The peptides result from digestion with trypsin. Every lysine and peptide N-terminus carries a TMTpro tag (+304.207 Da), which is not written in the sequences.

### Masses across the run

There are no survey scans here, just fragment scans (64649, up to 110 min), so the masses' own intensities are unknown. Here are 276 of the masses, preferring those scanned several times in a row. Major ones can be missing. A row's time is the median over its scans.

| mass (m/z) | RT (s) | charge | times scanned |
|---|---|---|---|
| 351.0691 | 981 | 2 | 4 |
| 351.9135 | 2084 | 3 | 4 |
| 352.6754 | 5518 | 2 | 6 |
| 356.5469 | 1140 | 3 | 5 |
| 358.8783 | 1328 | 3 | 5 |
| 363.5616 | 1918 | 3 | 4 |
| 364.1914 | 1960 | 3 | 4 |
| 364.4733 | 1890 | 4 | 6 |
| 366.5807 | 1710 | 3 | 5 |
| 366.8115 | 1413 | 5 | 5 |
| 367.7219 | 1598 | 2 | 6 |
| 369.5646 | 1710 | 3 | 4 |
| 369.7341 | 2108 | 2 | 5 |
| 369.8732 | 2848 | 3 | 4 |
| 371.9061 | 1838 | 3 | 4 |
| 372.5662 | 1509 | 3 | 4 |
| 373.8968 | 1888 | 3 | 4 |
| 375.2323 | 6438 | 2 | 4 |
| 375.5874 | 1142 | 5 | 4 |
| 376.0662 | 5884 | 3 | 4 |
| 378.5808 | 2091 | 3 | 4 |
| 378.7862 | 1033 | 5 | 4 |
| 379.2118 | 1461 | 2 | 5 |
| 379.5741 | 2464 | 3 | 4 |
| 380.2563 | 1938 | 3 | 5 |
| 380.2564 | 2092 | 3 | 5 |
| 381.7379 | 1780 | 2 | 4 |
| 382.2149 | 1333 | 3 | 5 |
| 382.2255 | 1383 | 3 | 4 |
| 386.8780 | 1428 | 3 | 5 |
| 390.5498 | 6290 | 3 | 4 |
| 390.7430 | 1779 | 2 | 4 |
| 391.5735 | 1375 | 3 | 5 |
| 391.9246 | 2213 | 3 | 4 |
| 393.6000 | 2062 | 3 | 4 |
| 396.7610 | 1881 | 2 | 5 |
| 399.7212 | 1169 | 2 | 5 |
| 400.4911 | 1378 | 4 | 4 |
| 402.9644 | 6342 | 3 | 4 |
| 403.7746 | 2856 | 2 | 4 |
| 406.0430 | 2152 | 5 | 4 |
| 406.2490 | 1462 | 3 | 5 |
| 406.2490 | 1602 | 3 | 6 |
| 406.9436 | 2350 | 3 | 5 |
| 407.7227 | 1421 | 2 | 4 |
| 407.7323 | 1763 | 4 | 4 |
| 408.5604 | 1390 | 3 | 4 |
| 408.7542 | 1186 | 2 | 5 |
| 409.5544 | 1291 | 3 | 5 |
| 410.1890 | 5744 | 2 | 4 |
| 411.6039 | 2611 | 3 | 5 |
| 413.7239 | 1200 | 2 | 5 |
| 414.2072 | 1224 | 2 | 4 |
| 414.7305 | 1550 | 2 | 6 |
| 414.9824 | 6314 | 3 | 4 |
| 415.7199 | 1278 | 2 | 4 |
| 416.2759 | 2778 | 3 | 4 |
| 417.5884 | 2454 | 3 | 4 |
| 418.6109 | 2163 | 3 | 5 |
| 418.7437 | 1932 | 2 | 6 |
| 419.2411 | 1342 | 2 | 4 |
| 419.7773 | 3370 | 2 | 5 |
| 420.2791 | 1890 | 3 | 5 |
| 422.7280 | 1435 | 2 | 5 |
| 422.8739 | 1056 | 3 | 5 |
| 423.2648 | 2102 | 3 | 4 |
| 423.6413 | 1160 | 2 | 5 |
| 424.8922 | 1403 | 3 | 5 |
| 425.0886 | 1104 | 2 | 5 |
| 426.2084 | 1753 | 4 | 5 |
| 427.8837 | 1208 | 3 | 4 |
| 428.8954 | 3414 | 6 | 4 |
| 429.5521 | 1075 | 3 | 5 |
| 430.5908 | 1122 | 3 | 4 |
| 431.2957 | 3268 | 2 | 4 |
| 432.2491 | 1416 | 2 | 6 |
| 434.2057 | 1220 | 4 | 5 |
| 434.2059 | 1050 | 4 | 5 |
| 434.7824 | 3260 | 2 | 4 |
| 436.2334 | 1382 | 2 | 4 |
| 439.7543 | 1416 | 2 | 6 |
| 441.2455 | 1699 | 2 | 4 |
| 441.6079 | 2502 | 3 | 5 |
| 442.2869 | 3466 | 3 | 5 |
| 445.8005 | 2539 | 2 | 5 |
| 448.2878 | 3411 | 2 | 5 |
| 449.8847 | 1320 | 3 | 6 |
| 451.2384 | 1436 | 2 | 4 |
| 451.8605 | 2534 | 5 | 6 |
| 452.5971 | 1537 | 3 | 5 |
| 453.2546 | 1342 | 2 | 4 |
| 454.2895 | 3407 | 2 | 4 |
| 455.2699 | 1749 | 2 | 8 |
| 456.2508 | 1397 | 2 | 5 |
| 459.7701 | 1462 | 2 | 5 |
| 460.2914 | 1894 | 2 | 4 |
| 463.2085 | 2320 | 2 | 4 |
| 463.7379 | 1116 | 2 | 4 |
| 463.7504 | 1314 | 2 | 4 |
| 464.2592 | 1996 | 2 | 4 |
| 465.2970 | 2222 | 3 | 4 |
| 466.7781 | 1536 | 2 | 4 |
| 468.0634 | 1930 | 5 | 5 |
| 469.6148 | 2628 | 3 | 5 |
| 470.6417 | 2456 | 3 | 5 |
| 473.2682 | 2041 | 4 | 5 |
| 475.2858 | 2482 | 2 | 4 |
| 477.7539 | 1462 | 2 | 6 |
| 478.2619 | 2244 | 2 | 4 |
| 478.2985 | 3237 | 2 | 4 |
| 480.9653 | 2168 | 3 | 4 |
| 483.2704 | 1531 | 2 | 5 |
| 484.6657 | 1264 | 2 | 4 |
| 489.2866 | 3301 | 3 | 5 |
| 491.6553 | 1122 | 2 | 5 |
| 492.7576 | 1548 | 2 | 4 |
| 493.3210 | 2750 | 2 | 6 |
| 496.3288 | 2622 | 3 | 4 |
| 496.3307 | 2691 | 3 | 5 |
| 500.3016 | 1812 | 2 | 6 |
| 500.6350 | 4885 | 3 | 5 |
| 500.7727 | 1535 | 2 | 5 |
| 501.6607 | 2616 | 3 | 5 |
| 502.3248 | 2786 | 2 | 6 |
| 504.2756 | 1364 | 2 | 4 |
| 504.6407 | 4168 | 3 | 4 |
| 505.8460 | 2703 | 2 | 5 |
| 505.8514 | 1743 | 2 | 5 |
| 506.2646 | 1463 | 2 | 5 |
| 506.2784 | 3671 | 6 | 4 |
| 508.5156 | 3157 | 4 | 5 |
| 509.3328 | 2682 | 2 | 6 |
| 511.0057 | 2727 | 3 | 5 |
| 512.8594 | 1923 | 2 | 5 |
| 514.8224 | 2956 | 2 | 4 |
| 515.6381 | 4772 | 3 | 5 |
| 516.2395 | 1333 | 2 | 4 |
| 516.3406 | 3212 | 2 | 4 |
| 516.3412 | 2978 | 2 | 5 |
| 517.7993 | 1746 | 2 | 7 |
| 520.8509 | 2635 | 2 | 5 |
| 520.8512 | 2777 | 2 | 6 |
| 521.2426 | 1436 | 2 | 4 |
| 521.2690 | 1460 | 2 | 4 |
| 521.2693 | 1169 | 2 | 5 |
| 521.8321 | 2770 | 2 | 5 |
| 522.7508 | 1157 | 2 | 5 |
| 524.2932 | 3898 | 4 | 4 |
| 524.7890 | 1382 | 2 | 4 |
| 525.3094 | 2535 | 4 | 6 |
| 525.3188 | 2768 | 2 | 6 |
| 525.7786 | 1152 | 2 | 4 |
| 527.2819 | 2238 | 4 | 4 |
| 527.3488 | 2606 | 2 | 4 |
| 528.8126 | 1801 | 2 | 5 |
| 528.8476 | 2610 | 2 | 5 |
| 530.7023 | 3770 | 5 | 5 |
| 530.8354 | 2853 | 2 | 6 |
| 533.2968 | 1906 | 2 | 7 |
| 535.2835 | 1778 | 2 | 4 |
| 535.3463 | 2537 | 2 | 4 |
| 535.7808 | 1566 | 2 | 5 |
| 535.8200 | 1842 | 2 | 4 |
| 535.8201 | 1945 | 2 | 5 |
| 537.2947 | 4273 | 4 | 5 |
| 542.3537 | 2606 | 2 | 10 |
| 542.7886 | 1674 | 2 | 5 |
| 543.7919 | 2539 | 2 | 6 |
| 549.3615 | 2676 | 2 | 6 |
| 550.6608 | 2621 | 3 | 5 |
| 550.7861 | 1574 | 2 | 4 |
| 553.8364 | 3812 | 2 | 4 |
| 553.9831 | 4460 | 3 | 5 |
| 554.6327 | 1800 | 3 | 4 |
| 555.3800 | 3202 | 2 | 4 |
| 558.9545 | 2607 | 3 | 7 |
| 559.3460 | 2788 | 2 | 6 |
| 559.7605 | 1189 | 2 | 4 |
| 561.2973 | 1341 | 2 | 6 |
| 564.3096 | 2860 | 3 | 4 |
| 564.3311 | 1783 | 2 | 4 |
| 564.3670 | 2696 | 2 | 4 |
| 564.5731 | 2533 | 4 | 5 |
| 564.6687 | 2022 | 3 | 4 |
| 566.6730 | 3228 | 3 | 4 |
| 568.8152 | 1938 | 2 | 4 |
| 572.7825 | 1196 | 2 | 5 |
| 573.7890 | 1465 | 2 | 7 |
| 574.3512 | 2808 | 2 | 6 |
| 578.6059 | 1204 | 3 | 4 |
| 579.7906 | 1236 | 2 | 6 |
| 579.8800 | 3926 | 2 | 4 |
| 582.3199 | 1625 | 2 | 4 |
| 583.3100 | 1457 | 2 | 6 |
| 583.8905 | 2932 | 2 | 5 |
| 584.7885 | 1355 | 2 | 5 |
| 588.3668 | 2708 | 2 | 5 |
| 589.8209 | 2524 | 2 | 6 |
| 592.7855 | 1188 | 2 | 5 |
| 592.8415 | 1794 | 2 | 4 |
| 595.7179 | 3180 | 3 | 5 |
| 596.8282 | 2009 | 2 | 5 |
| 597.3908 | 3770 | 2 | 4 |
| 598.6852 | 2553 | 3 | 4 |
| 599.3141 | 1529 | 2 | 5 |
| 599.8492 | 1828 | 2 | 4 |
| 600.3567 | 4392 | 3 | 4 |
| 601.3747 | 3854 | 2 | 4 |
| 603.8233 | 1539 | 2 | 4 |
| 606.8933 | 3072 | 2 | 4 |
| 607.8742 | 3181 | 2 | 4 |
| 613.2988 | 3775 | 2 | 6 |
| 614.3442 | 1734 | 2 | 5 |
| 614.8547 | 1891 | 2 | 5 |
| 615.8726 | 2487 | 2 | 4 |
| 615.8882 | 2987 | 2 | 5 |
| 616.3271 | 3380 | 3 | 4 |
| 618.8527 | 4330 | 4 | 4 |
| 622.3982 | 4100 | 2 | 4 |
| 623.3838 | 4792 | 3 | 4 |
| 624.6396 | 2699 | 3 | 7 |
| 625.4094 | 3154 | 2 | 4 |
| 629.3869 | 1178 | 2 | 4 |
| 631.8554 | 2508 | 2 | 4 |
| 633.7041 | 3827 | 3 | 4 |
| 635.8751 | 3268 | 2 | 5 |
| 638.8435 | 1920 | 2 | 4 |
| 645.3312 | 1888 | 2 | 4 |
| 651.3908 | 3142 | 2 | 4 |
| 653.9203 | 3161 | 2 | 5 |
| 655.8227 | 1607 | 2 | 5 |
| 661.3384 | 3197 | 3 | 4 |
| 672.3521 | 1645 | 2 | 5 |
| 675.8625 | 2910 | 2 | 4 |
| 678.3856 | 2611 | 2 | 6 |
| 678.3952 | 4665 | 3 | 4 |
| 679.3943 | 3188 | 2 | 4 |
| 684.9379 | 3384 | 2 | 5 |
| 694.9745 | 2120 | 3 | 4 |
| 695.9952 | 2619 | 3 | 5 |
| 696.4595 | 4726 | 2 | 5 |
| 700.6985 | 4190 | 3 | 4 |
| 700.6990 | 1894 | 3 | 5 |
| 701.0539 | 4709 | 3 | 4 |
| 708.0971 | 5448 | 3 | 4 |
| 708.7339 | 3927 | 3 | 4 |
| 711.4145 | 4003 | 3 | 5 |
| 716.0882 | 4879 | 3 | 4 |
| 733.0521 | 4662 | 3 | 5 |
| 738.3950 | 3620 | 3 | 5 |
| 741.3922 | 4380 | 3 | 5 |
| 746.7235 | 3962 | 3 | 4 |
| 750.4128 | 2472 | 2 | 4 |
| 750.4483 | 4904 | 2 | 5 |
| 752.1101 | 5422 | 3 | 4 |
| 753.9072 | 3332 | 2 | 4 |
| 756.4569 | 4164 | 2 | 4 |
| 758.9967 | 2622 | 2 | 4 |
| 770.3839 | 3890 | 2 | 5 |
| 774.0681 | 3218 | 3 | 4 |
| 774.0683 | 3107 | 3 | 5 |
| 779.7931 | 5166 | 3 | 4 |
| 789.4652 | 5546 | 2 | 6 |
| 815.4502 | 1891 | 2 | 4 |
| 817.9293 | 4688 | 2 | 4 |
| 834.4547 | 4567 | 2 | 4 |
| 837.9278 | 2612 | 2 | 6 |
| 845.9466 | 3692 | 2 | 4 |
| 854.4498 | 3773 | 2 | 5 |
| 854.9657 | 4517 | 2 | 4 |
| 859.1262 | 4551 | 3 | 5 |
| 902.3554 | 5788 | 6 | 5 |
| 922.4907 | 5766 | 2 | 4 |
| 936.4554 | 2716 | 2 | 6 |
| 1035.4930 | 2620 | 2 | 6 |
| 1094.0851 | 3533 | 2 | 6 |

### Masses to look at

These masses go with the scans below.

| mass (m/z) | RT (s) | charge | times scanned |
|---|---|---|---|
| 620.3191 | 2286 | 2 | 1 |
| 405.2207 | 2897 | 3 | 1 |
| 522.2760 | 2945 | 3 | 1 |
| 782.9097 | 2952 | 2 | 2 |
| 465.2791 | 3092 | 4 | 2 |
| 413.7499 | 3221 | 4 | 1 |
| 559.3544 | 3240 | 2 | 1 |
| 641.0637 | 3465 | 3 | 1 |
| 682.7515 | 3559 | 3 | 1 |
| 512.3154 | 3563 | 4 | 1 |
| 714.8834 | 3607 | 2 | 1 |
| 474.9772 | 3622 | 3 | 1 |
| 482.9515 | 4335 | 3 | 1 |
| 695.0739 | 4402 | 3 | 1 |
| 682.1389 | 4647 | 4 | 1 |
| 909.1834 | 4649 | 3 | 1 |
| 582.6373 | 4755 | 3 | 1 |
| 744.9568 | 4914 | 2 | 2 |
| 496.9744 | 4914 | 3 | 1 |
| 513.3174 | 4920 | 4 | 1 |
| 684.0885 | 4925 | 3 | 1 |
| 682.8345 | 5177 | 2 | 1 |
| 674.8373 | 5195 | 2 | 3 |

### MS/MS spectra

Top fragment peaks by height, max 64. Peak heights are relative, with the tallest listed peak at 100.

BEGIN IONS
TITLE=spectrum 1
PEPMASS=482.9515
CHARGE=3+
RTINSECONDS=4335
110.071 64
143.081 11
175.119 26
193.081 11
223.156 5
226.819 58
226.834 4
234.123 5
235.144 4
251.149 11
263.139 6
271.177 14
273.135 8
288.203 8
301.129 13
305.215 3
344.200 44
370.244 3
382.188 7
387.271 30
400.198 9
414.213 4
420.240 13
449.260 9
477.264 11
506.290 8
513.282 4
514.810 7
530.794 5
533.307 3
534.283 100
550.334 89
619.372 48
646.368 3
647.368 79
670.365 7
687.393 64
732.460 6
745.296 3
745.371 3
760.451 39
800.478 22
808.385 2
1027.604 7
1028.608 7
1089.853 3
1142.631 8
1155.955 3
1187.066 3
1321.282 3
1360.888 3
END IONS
Best candidate: N[Deamidated]GGILHYVLR
Match probability: 99%
Peak labels:
* 175.119 = y1+
* 288.203 = y2+
* 387.271 = y3+
* 550.334 = y4+
* 687.393 = y5+
* 344.200 = y5++
* 800.478 = y6+
* 1027.604 = y9+
* 420.240 = b1+
* 477.264 = b2+
* 534.283 = b3+
* 647.368 = b4+
* 760.451 = b5+
* 449.260 = b6++
* 530.794 = b7++
* 271.177 = y2-NH3+
* 370.244 = y3-NH3+
* 533.307 = y4-NH3+
* 670.365 = y5-NH3+
* 506.290 = a3+
* 619.372 = a4+
* 732.460 = a5+
* 223.156 = LH-CO internal
* 235.144 = YV-CO internal
* 251.149 = LH internal
* 263.139 = YV internal
* 273.135 = HY-CO internal
* 301.129 = HY internal
* 400.198 = HYV internal
* 414.213 = LHY internal
* 513.282 = LHYV internal
* 110.071 = immonium H
* 305.215 = tag ion
* 1028.608 = y9+ isotope

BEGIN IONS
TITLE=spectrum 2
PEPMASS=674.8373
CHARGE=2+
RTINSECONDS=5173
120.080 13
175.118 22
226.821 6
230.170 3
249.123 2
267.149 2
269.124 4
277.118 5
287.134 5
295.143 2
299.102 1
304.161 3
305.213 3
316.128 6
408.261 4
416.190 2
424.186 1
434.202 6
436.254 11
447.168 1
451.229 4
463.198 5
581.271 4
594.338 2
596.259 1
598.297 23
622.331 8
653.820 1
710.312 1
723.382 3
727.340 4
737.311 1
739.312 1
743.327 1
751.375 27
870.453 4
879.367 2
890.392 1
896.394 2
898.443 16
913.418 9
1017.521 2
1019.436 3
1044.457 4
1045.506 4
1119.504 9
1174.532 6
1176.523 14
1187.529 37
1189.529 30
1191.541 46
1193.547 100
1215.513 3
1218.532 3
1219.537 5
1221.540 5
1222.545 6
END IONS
Best candidate: MWEFFER
Match probability: 99%
Peak labels:
* 175.118 = y1+
* 304.161 = y2+
* 451.229 = y3+
* 598.297 = y4+
* 727.340 = y5+
* 913.418 = y6+
* 436.254 = b1+
* 622.331 = b2+
* 751.375 = b3+
* 898.443 = b4+
* 1045.506 = b5+
* 287.134 = y2-NH3+
* 434.202 = y3-NH3+
* 581.271 = y4-NH3+
* 710.312 = y5-NH3+
* 896.394 = y6-NH3+
* 408.261 = a1+
* 594.338 = a2+
* 723.382 = a3+
* 870.453 = a4+
* 1017.521 = a5+
* 424.186 = EFF internal
* 463.198 = WEF internal
* 120.080 = immonium F
* 305.213 = tag ion

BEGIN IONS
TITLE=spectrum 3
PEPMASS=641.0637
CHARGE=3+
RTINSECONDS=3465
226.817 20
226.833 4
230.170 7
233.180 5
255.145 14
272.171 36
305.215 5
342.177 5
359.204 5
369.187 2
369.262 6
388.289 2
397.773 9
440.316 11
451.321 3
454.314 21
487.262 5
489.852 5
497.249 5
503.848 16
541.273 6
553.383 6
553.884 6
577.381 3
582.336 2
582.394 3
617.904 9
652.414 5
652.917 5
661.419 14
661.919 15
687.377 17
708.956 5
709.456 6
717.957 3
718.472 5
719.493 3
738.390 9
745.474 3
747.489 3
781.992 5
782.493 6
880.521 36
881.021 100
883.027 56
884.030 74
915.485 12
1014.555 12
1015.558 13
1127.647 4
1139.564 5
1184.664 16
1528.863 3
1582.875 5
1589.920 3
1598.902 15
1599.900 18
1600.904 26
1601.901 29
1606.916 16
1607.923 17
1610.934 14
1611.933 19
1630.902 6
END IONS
Best candidate: KGIVVESIQSPR
Match probability: 99%
Peak labels:
* 272.171 = y2+
* 359.204 = y3+
* 487.262 = y4+
* 687.377 = y6+
* 915.485 = y8+
* 1014.555 = y9+
* 1127.647 = y10+
* 1184.664 = y11+
* 369.262 = b1++
* 397.773 = b2++
* 454.314 = b3++
* 503.848 = b4++
* 553.383 = b5++
* 617.904 = b6++
* 661.419 = b7++
* 717.957 = b8++
* 781.992 = b9++
* 255.145 = y2-NH3+
* 342.177 = y3-NH3+
* 582.336 = y5-H2O+
* 652.414 = b7-H2O++
* 708.956 = b8-H2O++
* 305.215 = tag ion
* 553.884 = b5++ isotope
* 652.917 = b7-H2O++ isotope
* 661.919 = b7++ isotope
* 709.456 = b8-H2O++ isotope
* 782.493 = b9++ isotope
* 1015.558 = y9+ isotope

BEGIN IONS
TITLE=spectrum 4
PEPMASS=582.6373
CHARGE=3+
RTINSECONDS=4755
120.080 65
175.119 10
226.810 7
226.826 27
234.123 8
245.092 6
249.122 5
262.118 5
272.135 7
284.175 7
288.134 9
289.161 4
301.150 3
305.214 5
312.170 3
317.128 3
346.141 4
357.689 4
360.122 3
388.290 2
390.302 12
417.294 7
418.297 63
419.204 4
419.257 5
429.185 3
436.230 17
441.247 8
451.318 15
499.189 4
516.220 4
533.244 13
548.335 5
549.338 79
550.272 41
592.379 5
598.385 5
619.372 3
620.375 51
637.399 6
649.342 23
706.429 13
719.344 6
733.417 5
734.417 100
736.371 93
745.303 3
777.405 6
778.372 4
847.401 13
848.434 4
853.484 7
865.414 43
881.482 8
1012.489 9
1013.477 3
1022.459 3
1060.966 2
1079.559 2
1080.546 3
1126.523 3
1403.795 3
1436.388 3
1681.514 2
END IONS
Best candidate: LMANFESVNFNR
Match probability: 99%
Peak labels:
* 175.119 = y1+
* 289.161 = y2+
* 436.230 = y3+
* 550.272 = y4+
* 649.342 = y5+
* 736.371 = y6+
* 865.414 = y7+
* 1012.489 = y8+
* 1126.523 = y9+
* 418.297 = b1+
* 549.338 = b2+
* 620.375 = b3+
* 734.417 = b4+
* 881.482 = b5+
* 272.135 = y2-NH3+
* 419.204 = y3-NH3+
* 533.244 = y4-NH3+
* 719.344 = y6-NH3+
* 847.401 = y7-H2O+
* 1079.559 = b7-H2O+
* 390.302 = a1+
* 592.379 = a3+
* 234.123 = NF-CO internal
* 262.118 = NF internal
* 301.150 = SVN internal
* 317.128 = MAN internal
* 120.080 = immonium F
* 305.214 = tag ion

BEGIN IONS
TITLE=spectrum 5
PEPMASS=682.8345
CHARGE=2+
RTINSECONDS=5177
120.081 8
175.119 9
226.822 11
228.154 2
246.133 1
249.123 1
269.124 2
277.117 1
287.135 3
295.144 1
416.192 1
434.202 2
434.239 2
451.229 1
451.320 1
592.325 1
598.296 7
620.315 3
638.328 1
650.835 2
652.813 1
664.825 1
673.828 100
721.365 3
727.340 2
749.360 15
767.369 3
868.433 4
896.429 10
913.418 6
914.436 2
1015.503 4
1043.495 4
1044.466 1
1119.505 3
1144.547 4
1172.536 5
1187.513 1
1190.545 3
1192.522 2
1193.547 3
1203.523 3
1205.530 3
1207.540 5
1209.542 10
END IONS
Compared with scan 2, this peptide measures about 15.99 Da heavier. Shared peaks include scan 2's y1+, y3+, y4+, y5+ and y6+. Shifted by that mass: scan 2's b2+ to 638.328, b3+ to 767.369, b4+ to 914.436.
Best candidate: M[Oxidation]WEFFER
Match probability: 99%
Peak labels:
* 175.119 = y1+
* 451.229 = y3+
* 598.296 = y4+
* 727.340 = y5+
* 913.418 = y6+
* 638.328 = b2+
* 767.369 = b3+
* 914.436 = b4+
* 1190.545 = b6+
* 287.135 = y2-NH3+
* 434.202 = y3-NH3+
* 620.315 = b2-H2O+
* 749.360 = b3-H2O+
* 896.429 = b4-H2O+
* 1043.495 = b5-H2O+
* 1172.536 = b6-H2O+
* 650.835 = precursor-CH4SO++
* 673.828 = precursor-H2O++
* 249.123 = EF-CO internal
* 277.117 = EF internal
* 295.144 = FF internal
* 120.081 = immonium F

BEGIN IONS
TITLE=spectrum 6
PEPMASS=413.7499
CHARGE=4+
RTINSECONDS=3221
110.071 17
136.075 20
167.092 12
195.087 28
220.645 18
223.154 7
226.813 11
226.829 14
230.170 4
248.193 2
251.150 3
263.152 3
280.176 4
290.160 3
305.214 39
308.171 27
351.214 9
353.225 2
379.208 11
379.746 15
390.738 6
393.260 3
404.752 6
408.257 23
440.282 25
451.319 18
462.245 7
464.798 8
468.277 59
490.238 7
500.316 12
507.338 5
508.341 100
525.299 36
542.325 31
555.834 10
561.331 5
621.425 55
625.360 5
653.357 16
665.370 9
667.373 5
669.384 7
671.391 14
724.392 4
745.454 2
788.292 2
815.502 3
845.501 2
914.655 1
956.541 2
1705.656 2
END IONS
Best candidate: YGQAIGHIGK
Match probability: 99%
Peak labels:
* 451.319 = y1+
* 508.341 = y2+
* 621.425 = y3+
* 379.746 = y4++
* 815.502 = y5+
* 408.257 = y5++
* 464.798 = y6++
* 500.316 = y7++
* 468.277 = b1+
* 525.299 = b2+
* 653.357 = b3+
* 724.392 = b4+
* 555.834 = y8-NH3++
* 440.282 = a1+
* 625.360 = a3+
* 167.092 = GH-CO internal
* 195.087 = GH internal
* 223.154 = HI-CO internal
* 251.150 = HI internal
* 308.171 = IGH internal
* 379.208 = AIGH internal
* 110.071 = immonium H
* 136.075 = immonium Y
* 305.214 = tag ion

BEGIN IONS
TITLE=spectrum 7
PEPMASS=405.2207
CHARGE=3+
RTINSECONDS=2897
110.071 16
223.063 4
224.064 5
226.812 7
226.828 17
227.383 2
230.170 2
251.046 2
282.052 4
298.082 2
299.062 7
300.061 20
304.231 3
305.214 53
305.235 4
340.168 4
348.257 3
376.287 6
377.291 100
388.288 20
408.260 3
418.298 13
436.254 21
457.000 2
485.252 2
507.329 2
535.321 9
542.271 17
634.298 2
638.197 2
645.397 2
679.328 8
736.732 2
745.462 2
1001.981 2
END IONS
Best candidate: MVHGFYR
Match probability: 70%
Could also be: another sequence or form, 30%
Peak labels:
* 485.252 = y3+
* 542.271 = y4+
* 679.328 = y5+
* 340.168 = y5++
* 436.254 = b1+
* 535.321 = b2+
* 408.260 = a1+
* 507.329 = a2+
* 110.071 = immonium H
* 305.214 = tag ion

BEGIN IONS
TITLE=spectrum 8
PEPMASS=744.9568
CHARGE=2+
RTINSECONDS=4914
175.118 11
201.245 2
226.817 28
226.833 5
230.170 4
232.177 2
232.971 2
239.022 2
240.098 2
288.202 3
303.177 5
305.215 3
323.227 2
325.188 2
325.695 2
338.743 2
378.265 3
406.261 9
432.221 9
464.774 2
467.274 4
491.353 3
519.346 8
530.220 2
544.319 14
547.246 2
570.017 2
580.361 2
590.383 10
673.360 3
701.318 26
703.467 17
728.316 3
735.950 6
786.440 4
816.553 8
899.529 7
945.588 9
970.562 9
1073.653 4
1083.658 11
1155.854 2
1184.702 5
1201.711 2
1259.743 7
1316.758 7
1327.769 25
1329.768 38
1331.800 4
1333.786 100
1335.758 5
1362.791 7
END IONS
Best candidate: TLALLEQQLR
Match probability: 99%
Peak labels:
* 175.118 = y1+
* 288.202 = y2+
* 544.319 = y4+
* 673.360 = y5+
* 786.440 = y6+
* 899.529 = y7+
* 970.562 = y8+
* 1083.658 = y9+
* 406.261 = b1+
* 519.346 = b2+
* 590.383 = b3+
* 703.467 = b4+
* 816.553 = b5+
* 945.588 = b6+
* 1073.653 = b7+
* 1201.711 = b8+
* 378.265 = a1+
* 491.353 = a2+
* 735.950 = precursor-H2O++
* 305.215 = tag ion

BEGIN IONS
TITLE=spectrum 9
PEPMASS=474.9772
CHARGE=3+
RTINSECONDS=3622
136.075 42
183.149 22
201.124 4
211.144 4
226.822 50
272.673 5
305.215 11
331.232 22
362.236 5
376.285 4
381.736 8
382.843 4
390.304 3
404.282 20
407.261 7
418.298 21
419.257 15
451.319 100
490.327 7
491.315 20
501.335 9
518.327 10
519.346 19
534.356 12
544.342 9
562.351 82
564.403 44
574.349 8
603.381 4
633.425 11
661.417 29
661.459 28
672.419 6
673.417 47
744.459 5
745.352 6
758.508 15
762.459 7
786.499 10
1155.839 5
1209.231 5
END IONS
Best candidate: VSAVTPIK
Match probability: 99%
Peak labels:
* 451.319 = y1+
* 564.403 = y2+
* 661.459 = y3+
* 331.232 = y3++
* 404.282 = b1+
* 491.315 = b2+
* 562.351 = b3+
* 661.417 = b4+
* 762.459 = b5+
* 544.342 = b3-H2O+
* 744.459 = b5-H2O+
* 376.285 = a1+
* 534.356 = a3+
* 633.425 = a4+
* 183.149 = PI-CO internal
* 201.124 = VT internal
* 211.144 = PI internal
* 305.215 = tag ion

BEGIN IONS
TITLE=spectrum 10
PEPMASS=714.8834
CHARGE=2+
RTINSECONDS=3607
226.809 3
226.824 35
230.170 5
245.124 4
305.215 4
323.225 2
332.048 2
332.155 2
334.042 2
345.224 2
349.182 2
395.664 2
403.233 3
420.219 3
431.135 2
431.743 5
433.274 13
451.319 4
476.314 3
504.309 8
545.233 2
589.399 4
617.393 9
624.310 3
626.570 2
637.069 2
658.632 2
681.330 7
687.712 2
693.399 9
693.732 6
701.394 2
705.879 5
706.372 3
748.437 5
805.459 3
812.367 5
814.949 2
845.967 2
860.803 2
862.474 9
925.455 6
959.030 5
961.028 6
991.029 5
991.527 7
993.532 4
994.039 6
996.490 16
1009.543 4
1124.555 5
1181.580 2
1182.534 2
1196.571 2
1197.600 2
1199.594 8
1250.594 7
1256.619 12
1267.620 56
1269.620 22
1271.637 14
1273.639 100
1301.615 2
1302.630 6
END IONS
Best candidate: QALMGGFASSR
Match probability: 99%
Peak labels:
* 349.182 = y3+
* 420.219 = y4+
* 624.310 = y6+
* 681.330 = y7+
* 812.367 = y8+
* 925.455 = y9+
* 996.490 = y10+
* 433.274 = b1+
* 504.309 = b2+
* 617.393 = b3+
* 748.437 = b4+
* 805.459 = b5+
* 862.474 = b6+
* 1009.543 = b7+
* 245.124 = y2-NH3+
* 332.155 = y3-NH3+
* 991.527 = b7-H2O+
* 476.314 = a2+
* 589.399 = a3+
* 705.879 = precursor-H2O++
* 706.372 = precursor-NH3++
* 305.215 = tag ion

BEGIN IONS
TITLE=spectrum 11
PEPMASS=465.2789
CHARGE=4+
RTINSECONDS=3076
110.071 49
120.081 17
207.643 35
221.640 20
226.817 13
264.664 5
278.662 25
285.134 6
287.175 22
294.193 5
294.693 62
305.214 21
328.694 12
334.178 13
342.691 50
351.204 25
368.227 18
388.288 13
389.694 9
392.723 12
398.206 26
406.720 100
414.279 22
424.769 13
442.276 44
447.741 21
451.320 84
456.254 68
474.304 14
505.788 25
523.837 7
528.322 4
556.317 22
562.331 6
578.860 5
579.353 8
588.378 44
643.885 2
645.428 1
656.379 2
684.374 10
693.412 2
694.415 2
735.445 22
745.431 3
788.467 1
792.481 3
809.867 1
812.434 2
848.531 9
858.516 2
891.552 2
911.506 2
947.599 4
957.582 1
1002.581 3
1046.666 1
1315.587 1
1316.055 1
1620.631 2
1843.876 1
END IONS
Best candidate: HNQQVVLFHK
Match probability: 99%
Peak labels:
* 451.320 = y1+
* 588.378 = y2+
* 294.693 = y2++
* 735.445 = y3+
* 368.227 = y3++
* 848.531 = y4+
* 424.769 = y4++
* 947.599 = y5+
* 474.304 = y5++
* 1046.666 = y6+
* 523.837 = y6++
* 442.276 = b1+
* 221.640 = b1++
* 556.317 = b2+
* 278.662 = b2++
* 684.374 = b3+
* 342.691 = b3++
* 812.434 = b4+
* 406.720 = b4++
* 911.506 = b5+
* 456.254 = b5++
* 505.788 = b6++
* 562.331 = b7++
* 579.353 = y7-NH3++
* 334.178 = b3-NH3++
* 398.206 = b4-NH3++
* 447.741 = b5-NH3++
* 414.279 = a1+
* 528.322 = a2+
* 656.379 = a3+
* 285.134 = FH internal
* 110.071 = immonium H
* 120.081 = immonium F
* 305.214 = tag ion

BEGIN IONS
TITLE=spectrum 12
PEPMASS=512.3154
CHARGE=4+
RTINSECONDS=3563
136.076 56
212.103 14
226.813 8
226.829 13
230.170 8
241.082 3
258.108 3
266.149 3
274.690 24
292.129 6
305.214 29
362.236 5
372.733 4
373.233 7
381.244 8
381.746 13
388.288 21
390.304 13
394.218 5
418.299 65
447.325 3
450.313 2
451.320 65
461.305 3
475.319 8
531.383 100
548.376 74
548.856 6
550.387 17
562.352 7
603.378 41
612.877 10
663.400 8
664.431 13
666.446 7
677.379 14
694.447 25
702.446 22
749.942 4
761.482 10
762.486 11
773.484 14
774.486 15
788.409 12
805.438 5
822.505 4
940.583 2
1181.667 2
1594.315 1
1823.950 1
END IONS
Best candidate: ILYQEKDPK
Match probability: 99%
Peak labels:
* 451.320 = y1+
* 548.376 = y2+
* 274.690 = y2++
* 663.400 = y3+
* 612.877 = y5++
* 418.299 = b1+
* 531.383 = b2+
* 694.447 = b3+
* 822.505 = b4+
* 749.942 = b7++
* 390.304 = a1+
* 666.446 = a3+
* 258.108 = QE internal
* 292.129 = YQ internal
* 562.352 = EK internal
* 677.379 = EKD internal
* 805.438 = QEKD internal
* 136.076 = immonium Y
* 305.214 = tag ion
Likely co-fragmented peptide: GIAGVAPNVK, 3+, precursor 511.99. Ions: b2+ 475.319, y2+ 550.387, b4+ 603.378, y3+ 664.431, b5+ 702.446, y4+ 761.482, b6+ 773.484

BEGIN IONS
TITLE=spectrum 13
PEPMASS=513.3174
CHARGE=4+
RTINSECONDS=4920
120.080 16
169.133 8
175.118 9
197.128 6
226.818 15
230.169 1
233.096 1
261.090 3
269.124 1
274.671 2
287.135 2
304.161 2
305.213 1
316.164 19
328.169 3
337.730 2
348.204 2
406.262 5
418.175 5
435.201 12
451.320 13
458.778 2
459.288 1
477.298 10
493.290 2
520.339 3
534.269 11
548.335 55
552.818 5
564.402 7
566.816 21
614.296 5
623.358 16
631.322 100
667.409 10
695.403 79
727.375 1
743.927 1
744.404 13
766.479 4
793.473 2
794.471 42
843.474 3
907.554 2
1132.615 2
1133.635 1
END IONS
Best candidate: RVNEISELLQIK
Match probability: 90%
Peak labels:
* 451.320 = y1+
* 564.402 = y2+
* 458.778 = b5++
* 1132.615 = b7+
* 566.816 = b7++
* 623.358 = b8++
* 743.927 = b10++
* 493.290 = b6-H2O++
* 305.213 = tag ion
Likely co-fragmented peptide: TAAFVIPVMER, 3+, precursor 513.30. Ions: y1+ 175.118, y2+ 304.161, y3+ 435.201, b2+ 477.298, y4+ 534.269, b3+ 548.335, y5+ 631.322, b4+ 695.403, y6+ 744.404, b5+ 794.471, y7+ 843.474, b6+ 907.554

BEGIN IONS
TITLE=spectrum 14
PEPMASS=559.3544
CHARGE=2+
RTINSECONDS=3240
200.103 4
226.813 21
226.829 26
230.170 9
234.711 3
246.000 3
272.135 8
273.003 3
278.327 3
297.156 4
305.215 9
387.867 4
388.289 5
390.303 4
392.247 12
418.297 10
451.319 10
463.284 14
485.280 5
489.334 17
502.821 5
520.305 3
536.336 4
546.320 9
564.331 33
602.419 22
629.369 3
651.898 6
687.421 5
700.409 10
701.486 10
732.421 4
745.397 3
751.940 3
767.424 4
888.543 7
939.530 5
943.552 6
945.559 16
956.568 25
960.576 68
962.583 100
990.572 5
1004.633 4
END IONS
Best candidate: LAIVQNR
Match probability: 90%
Peak labels:
* 629.369 = y5+
* 700.409 = y6+
* 418.297 = b1+
* 489.334 = b2+
* 602.419 = b3+
* 701.486 = b4+
* 272.135 = y2-NH3+
* 390.303 = a1+
* 305.215 = tag ion

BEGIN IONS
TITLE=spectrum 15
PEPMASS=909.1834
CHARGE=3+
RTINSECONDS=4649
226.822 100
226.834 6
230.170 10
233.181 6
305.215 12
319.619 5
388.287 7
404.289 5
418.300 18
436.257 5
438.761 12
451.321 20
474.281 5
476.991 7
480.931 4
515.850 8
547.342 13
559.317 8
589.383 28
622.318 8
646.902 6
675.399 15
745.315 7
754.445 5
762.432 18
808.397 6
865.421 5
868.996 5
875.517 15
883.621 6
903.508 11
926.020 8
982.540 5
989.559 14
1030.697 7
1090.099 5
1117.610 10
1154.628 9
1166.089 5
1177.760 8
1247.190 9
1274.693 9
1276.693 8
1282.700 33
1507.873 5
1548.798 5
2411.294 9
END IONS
Best candidate: LEQSLNQTSQDFFKK
Match probability: 99%
Peak labels:
* 451.321 = y1+
* 883.621 = y2+
* 1030.697 = y3+
* 515.850 = y3++
* 1177.760 = y4+
* 589.383 = y4++
* 646.902 = y5++
* 1507.873 = y7+
* 754.445 = y7++
* 868.996 = y9++
* 926.020 = y10++
* 1090.099 = y13++
* 1154.628 = y14++
* 418.300 = b1+
* 547.342 = b2+
* 675.399 = b3+
* 762.432 = b4+
* 875.517 = b5+
* 989.559 = b6+
* 1117.610 = b7+
* 1548.798 = b11+
* 903.508 = precursor-NH3+++
* 305.215 = tag ion

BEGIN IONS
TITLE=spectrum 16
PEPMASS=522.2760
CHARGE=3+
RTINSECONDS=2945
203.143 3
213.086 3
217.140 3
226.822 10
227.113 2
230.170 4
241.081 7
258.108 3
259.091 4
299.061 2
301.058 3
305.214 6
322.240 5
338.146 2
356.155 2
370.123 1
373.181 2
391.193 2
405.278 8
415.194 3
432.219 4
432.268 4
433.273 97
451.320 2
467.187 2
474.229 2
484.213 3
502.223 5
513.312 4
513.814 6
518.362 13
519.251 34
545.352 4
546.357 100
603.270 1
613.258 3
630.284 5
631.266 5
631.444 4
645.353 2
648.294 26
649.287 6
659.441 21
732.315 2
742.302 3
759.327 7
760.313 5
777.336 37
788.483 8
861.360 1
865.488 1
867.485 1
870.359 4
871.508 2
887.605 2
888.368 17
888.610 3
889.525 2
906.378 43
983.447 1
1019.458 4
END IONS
Best candidate: QLLEEESREQ
Match probability: 99%
Peak labels:
* 432.219 = y3+
* 519.251 = y4+
* 648.294 = y5+
* 777.336 = y6+
* 906.378 = y7+
* 1019.458 = y8+
* 433.273 = b1+
* 546.357 = b2+
* 659.441 = b3+
* 788.483 = b4+
* 645.353 = b8++
* 258.108 = y2-H2O+
* 259.091 = y2-NH3+
* 415.194 = y3-NH3+
* 502.223 = y4-NH3+
* 630.284 = y5-H2O+
* 631.266 = y5-NH3+
* 759.327 = y6-H2O+
* 760.313 = y6-NH3+
* 888.368 = y7-H2O+
* 405.278 = a1+
* 518.362 = a2+
* 631.444 = a3+
* 373.181 = ESR internal
* 305.214 = tag ion

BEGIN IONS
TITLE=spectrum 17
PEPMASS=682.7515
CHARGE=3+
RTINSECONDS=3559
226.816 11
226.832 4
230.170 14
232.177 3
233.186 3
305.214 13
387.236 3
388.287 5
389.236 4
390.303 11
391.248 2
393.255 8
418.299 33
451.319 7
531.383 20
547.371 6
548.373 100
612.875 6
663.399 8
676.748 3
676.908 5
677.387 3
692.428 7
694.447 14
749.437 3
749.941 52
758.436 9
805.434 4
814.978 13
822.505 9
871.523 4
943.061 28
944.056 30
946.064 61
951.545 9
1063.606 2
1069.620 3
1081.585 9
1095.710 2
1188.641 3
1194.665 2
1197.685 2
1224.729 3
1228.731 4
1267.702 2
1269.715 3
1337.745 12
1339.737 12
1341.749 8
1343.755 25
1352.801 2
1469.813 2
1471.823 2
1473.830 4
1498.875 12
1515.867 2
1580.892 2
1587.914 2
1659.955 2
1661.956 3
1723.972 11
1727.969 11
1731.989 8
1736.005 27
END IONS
Same neutral mass as scan 12, at another charge and at about the same time. Recurring here: that scan's b2+, b3+, b4+, b7++, y1+, y2+, y3+ and y5++.
Best candidate: ILYQEKDPK
Match probability: 99%
Peak labels:
* 451.319 = y1+
* 548.373 = y2+
* 663.399 = y3+
* 1095.710 = y4+
* 612.875 = y5++
* 1352.801 = y6+
* 676.908 = y6++
* 1515.867 = y7+
* 758.436 = y7++
* 814.978 = y8++
* 418.299 = b1+
* 531.383 = b2+
* 694.447 = b3+
* 822.505 = b4+
* 951.545 = b5+
* 692.428 = b6++
* 1498.875 = b7+
* 749.941 = b7++
* 749.437 = y7-H2O++
* 390.303 = a1+
* 676.748 = precursor-H2O+++
* 805.434 = QEKD internal
* 305.214 = tag ion

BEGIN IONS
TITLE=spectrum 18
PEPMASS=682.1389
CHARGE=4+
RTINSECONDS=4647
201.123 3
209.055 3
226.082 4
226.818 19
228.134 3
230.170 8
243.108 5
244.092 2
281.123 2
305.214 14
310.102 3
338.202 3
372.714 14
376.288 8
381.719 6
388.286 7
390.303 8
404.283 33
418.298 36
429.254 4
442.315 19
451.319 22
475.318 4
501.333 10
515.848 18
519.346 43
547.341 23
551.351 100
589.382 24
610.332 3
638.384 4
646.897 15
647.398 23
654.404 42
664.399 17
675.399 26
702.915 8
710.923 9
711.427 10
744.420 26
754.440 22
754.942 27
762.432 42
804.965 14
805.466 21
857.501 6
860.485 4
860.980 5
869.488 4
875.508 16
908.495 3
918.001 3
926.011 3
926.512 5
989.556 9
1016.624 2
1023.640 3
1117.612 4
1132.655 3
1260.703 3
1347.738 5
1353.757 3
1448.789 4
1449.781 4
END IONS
Same neutral mass as scan 15, at another charge and at about the same time. The peaks in common include scan 15's b6+, b7+, y1+, y3++, y4++, y5++, y7++ and y10++.
Best candidate: LEQSLNQTSQDFFKK
Match probability: 99%
Peak labels:
* 451.319 = y1+
* 442.315 = y2++
* 515.848 = y3++
* 589.382 = y4++
* 646.897 = y5++
* 710.923 = y6++
* 754.440 = y7++
* 804.965 = y8++
* 926.011 = y10++
* 418.298 = b1+
* 547.341 = b2+
* 675.399 = b3+
* 762.432 = b4+
* 875.508 = b5+
* 989.556 = b6+
* 1117.612 = b7+
* 638.384 = y5-NH3++
* 860.485 = y9-NH3++
* 744.420 = b4-H2O+
* 857.501 = b5-H2O+
* 390.303 = a1+
* 519.346 = a2+
* 647.398 = a3+
* 201.123 = SL internal
* 228.134 = LN internal
* 243.108 = NQ internal
* 244.092 = QD internal
* 305.214 = tag ion
* 711.427 = y6++ isotope
* 754.942 = y7++ isotope
* 805.466 = y8++ isotope
* 860.980 = y9-NH3++ isotope
* 926.512 = y10++ isotope

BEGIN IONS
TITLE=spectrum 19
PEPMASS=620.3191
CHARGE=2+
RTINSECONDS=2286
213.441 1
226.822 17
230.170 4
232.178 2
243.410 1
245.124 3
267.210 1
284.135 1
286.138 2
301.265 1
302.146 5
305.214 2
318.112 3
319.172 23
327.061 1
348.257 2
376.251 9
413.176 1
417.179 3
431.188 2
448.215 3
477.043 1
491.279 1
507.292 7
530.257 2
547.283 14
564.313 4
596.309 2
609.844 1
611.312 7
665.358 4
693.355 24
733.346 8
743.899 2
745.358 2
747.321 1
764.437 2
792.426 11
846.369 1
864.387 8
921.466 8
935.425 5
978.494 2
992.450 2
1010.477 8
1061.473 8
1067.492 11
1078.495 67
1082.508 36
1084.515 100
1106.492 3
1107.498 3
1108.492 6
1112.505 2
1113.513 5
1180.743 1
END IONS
Best candidate: AMGEVEGSR
Match probability: 99%
Peak labels:
* 319.172 = y3+
* 448.215 = y4+
* 547.283 = y5+
* 733.346 = y7+
* 864.387 = y8+
* 376.251 = b1+
* 507.292 = b2+
* 564.313 = b3+
* 693.355 = b4+
* 792.426 = b5+
* 921.466 = b6+
* 978.494 = b7+
* 245.124 = y2-NH3+
* 302.146 = y3-NH3+
* 431.188 = y4-NH3+
* 530.257 = y5-NH3+
* 846.369 = y8-H2O+
* 348.257 = a1+
* 665.358 = a4+
* 611.312 = precursor-H2O++
* 286.138 = GEV internal
* 318.112 = MGE internal
* 417.179 = MGEV internal
* 305.214 = tag ion

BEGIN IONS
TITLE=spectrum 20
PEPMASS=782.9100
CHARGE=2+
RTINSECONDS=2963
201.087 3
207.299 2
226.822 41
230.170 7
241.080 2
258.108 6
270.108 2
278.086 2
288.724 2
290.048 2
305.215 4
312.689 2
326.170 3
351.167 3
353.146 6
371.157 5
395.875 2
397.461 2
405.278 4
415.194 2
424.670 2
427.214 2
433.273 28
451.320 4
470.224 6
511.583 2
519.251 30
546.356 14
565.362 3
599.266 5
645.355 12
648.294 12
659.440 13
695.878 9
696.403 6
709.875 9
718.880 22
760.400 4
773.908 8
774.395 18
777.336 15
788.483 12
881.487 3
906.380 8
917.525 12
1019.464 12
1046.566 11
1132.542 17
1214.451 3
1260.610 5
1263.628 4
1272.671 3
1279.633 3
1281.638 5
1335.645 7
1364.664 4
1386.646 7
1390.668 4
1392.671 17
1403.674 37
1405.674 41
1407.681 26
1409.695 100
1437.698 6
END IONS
The same neutral mass as scan 16, at another charge and at about the same time. The peaks in common include scan 16's b3+, b4+, b8++, y4+, y5+, y6+, y7+ and y8+.
Best candidate: QLLEEESREQ
Match probability: 99%
Peak labels:
* 519.251 = y4+
* 648.294 = y5+
* 777.336 = y6+
* 906.380 = y7+
* 1019.464 = y8+
* 1132.542 = y9+
* 433.273 = b1+
* 546.356 = b2+
* 659.440 = b3+
* 788.483 = b4+
* 917.525 = b5+
* 1046.566 = b6+
* 645.355 = b8++
* 709.875 = b9++
* 258.108 = y2-H2O+
* 415.194 = y3-NH3+
* 1272.671 = b8-NH3+
* 405.278 = a1+
* 773.908 = precursor-H2O++
* 774.395 = precursor-NH3++
* 305.215 = tag ion

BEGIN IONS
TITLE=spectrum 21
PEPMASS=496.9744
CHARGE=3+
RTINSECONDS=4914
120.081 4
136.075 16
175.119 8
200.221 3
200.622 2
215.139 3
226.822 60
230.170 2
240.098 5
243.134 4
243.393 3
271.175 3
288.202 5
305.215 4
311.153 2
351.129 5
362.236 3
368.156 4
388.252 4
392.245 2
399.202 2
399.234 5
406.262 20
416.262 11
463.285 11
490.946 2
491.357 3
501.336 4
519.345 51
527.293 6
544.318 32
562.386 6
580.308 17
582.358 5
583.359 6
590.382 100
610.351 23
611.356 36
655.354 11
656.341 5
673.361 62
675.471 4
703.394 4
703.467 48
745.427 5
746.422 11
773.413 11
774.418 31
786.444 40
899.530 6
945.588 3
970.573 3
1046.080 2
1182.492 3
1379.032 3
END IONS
Same neutral mass as scan 8, in a different charge state and at about the same time. Recurring here: scan 8's b6+, y1+, y2+, y4+, y5+, y6+, y7+ and y8+.
Best candidate: TLALLEQQLR
Match probability: 99%
Peak labels:
* 175.119 = y1+
* 288.202 = y2+
* 416.262 = y3+
* 544.318 = y4+
* 673.361 = y5+
* 786.444 = y6+
* 899.530 = y7+
* 970.573 = y8+
* 406.262 = b1+
* 519.345 = b2+
* 590.382 = b3+
* 703.467 = b4+
* 945.588 = b6+
* 271.175 = y2-NH3+
* 399.234 = y3-NH3+
* 527.293 = y4-NH3+
* 655.354 = y5-H2O+
* 656.341 = y5-NH3+
* 501.336 = b2-H2O+
* 562.386 = a3+
* 675.471 = a4+
* 215.139 = LE-CO internal
* 243.134 = LE internal
* 305.215 = tag ion

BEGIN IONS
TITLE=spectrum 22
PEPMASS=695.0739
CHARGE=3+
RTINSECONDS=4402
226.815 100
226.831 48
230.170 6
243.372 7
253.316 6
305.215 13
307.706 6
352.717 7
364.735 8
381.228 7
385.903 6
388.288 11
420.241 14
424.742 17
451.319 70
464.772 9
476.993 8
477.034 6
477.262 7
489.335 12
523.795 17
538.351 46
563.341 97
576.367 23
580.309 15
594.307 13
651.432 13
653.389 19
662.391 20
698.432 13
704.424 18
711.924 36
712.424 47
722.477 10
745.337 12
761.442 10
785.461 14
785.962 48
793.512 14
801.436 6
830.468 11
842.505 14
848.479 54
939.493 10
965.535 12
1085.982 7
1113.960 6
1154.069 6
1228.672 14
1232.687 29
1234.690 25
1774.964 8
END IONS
Best candidate: TAVQGSPTMLAAISK
Match probability: 99%
Peak labels:
* 451.319 = y1+
* 538.351 = y2+
* 651.432 = y3+
* 722.477 = y4+
* 793.512 = y5+
* 576.367 = b3+
* 704.424 = b4+
* 761.442 = b5+
* 848.479 = b6+
* 830.468 = b6-H2O+
* 305.215 = tag ion

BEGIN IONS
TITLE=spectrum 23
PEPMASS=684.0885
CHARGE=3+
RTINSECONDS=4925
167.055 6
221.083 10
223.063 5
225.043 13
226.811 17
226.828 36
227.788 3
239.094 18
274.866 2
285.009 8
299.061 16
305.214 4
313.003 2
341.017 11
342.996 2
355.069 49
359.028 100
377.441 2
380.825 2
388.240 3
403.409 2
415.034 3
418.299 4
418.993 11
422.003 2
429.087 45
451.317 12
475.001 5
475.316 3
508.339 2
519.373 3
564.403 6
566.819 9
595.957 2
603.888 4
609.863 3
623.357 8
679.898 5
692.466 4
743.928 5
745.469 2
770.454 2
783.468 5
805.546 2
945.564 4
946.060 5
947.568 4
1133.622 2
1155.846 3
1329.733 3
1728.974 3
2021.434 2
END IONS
Same neutral mass as scan 13, in a different charge state and at about the same time. Shared peaks include scan 13's b7++, b8++, b10++, y1+ and y2+.
Best candidate: RVNEISELLQIK
Match probability: 90%
Peak labels:
* 451.317 = y1+
* 564.403 = y2+
* 692.466 = y3+
* 805.546 = y4+
* 566.819 = b7++
* 623.357 = b8++
* 679.898 = b9++
* 743.928 = b10++
* 305.214 = tag ion

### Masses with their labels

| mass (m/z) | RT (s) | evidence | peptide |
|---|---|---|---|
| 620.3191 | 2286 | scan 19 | AMGEVEGSR |
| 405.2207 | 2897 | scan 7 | MVHGFYR (uncertain) |
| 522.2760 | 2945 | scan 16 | QLLEEESREQ |
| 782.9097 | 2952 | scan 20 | QLLEEESREQ |
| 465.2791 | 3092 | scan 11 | HNQQVVLFHK |
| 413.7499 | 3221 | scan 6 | YGQAIGHIGK |
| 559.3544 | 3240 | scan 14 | LAIVQNR |
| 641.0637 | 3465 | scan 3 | KGIVVESIQSPR |
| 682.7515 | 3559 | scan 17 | ILYQEKDPK |
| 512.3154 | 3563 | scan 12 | ILYQEKDPK |
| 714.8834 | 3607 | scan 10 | QALMGGFASSR |
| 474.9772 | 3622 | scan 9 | VSAVTPIK |
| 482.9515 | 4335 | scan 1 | N[Deamidated]GGILHYVLR |
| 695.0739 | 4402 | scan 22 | TAVQGSPTMLAAISK |
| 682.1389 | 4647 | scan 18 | LEQSLNQTSQDFFKK |
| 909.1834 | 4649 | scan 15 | LEQSLNQTSQDFFKK |
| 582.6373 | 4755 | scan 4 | LMANFESVNFNR |
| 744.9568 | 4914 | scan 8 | TLALLEQQLR |
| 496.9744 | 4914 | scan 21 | TLALLEQQLR |
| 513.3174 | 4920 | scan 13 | RVNEISELLQIK |
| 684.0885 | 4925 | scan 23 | RVNEISELLQIK |
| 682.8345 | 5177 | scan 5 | M[Oxidation]WEFFER |
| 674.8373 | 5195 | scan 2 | MWEFFER |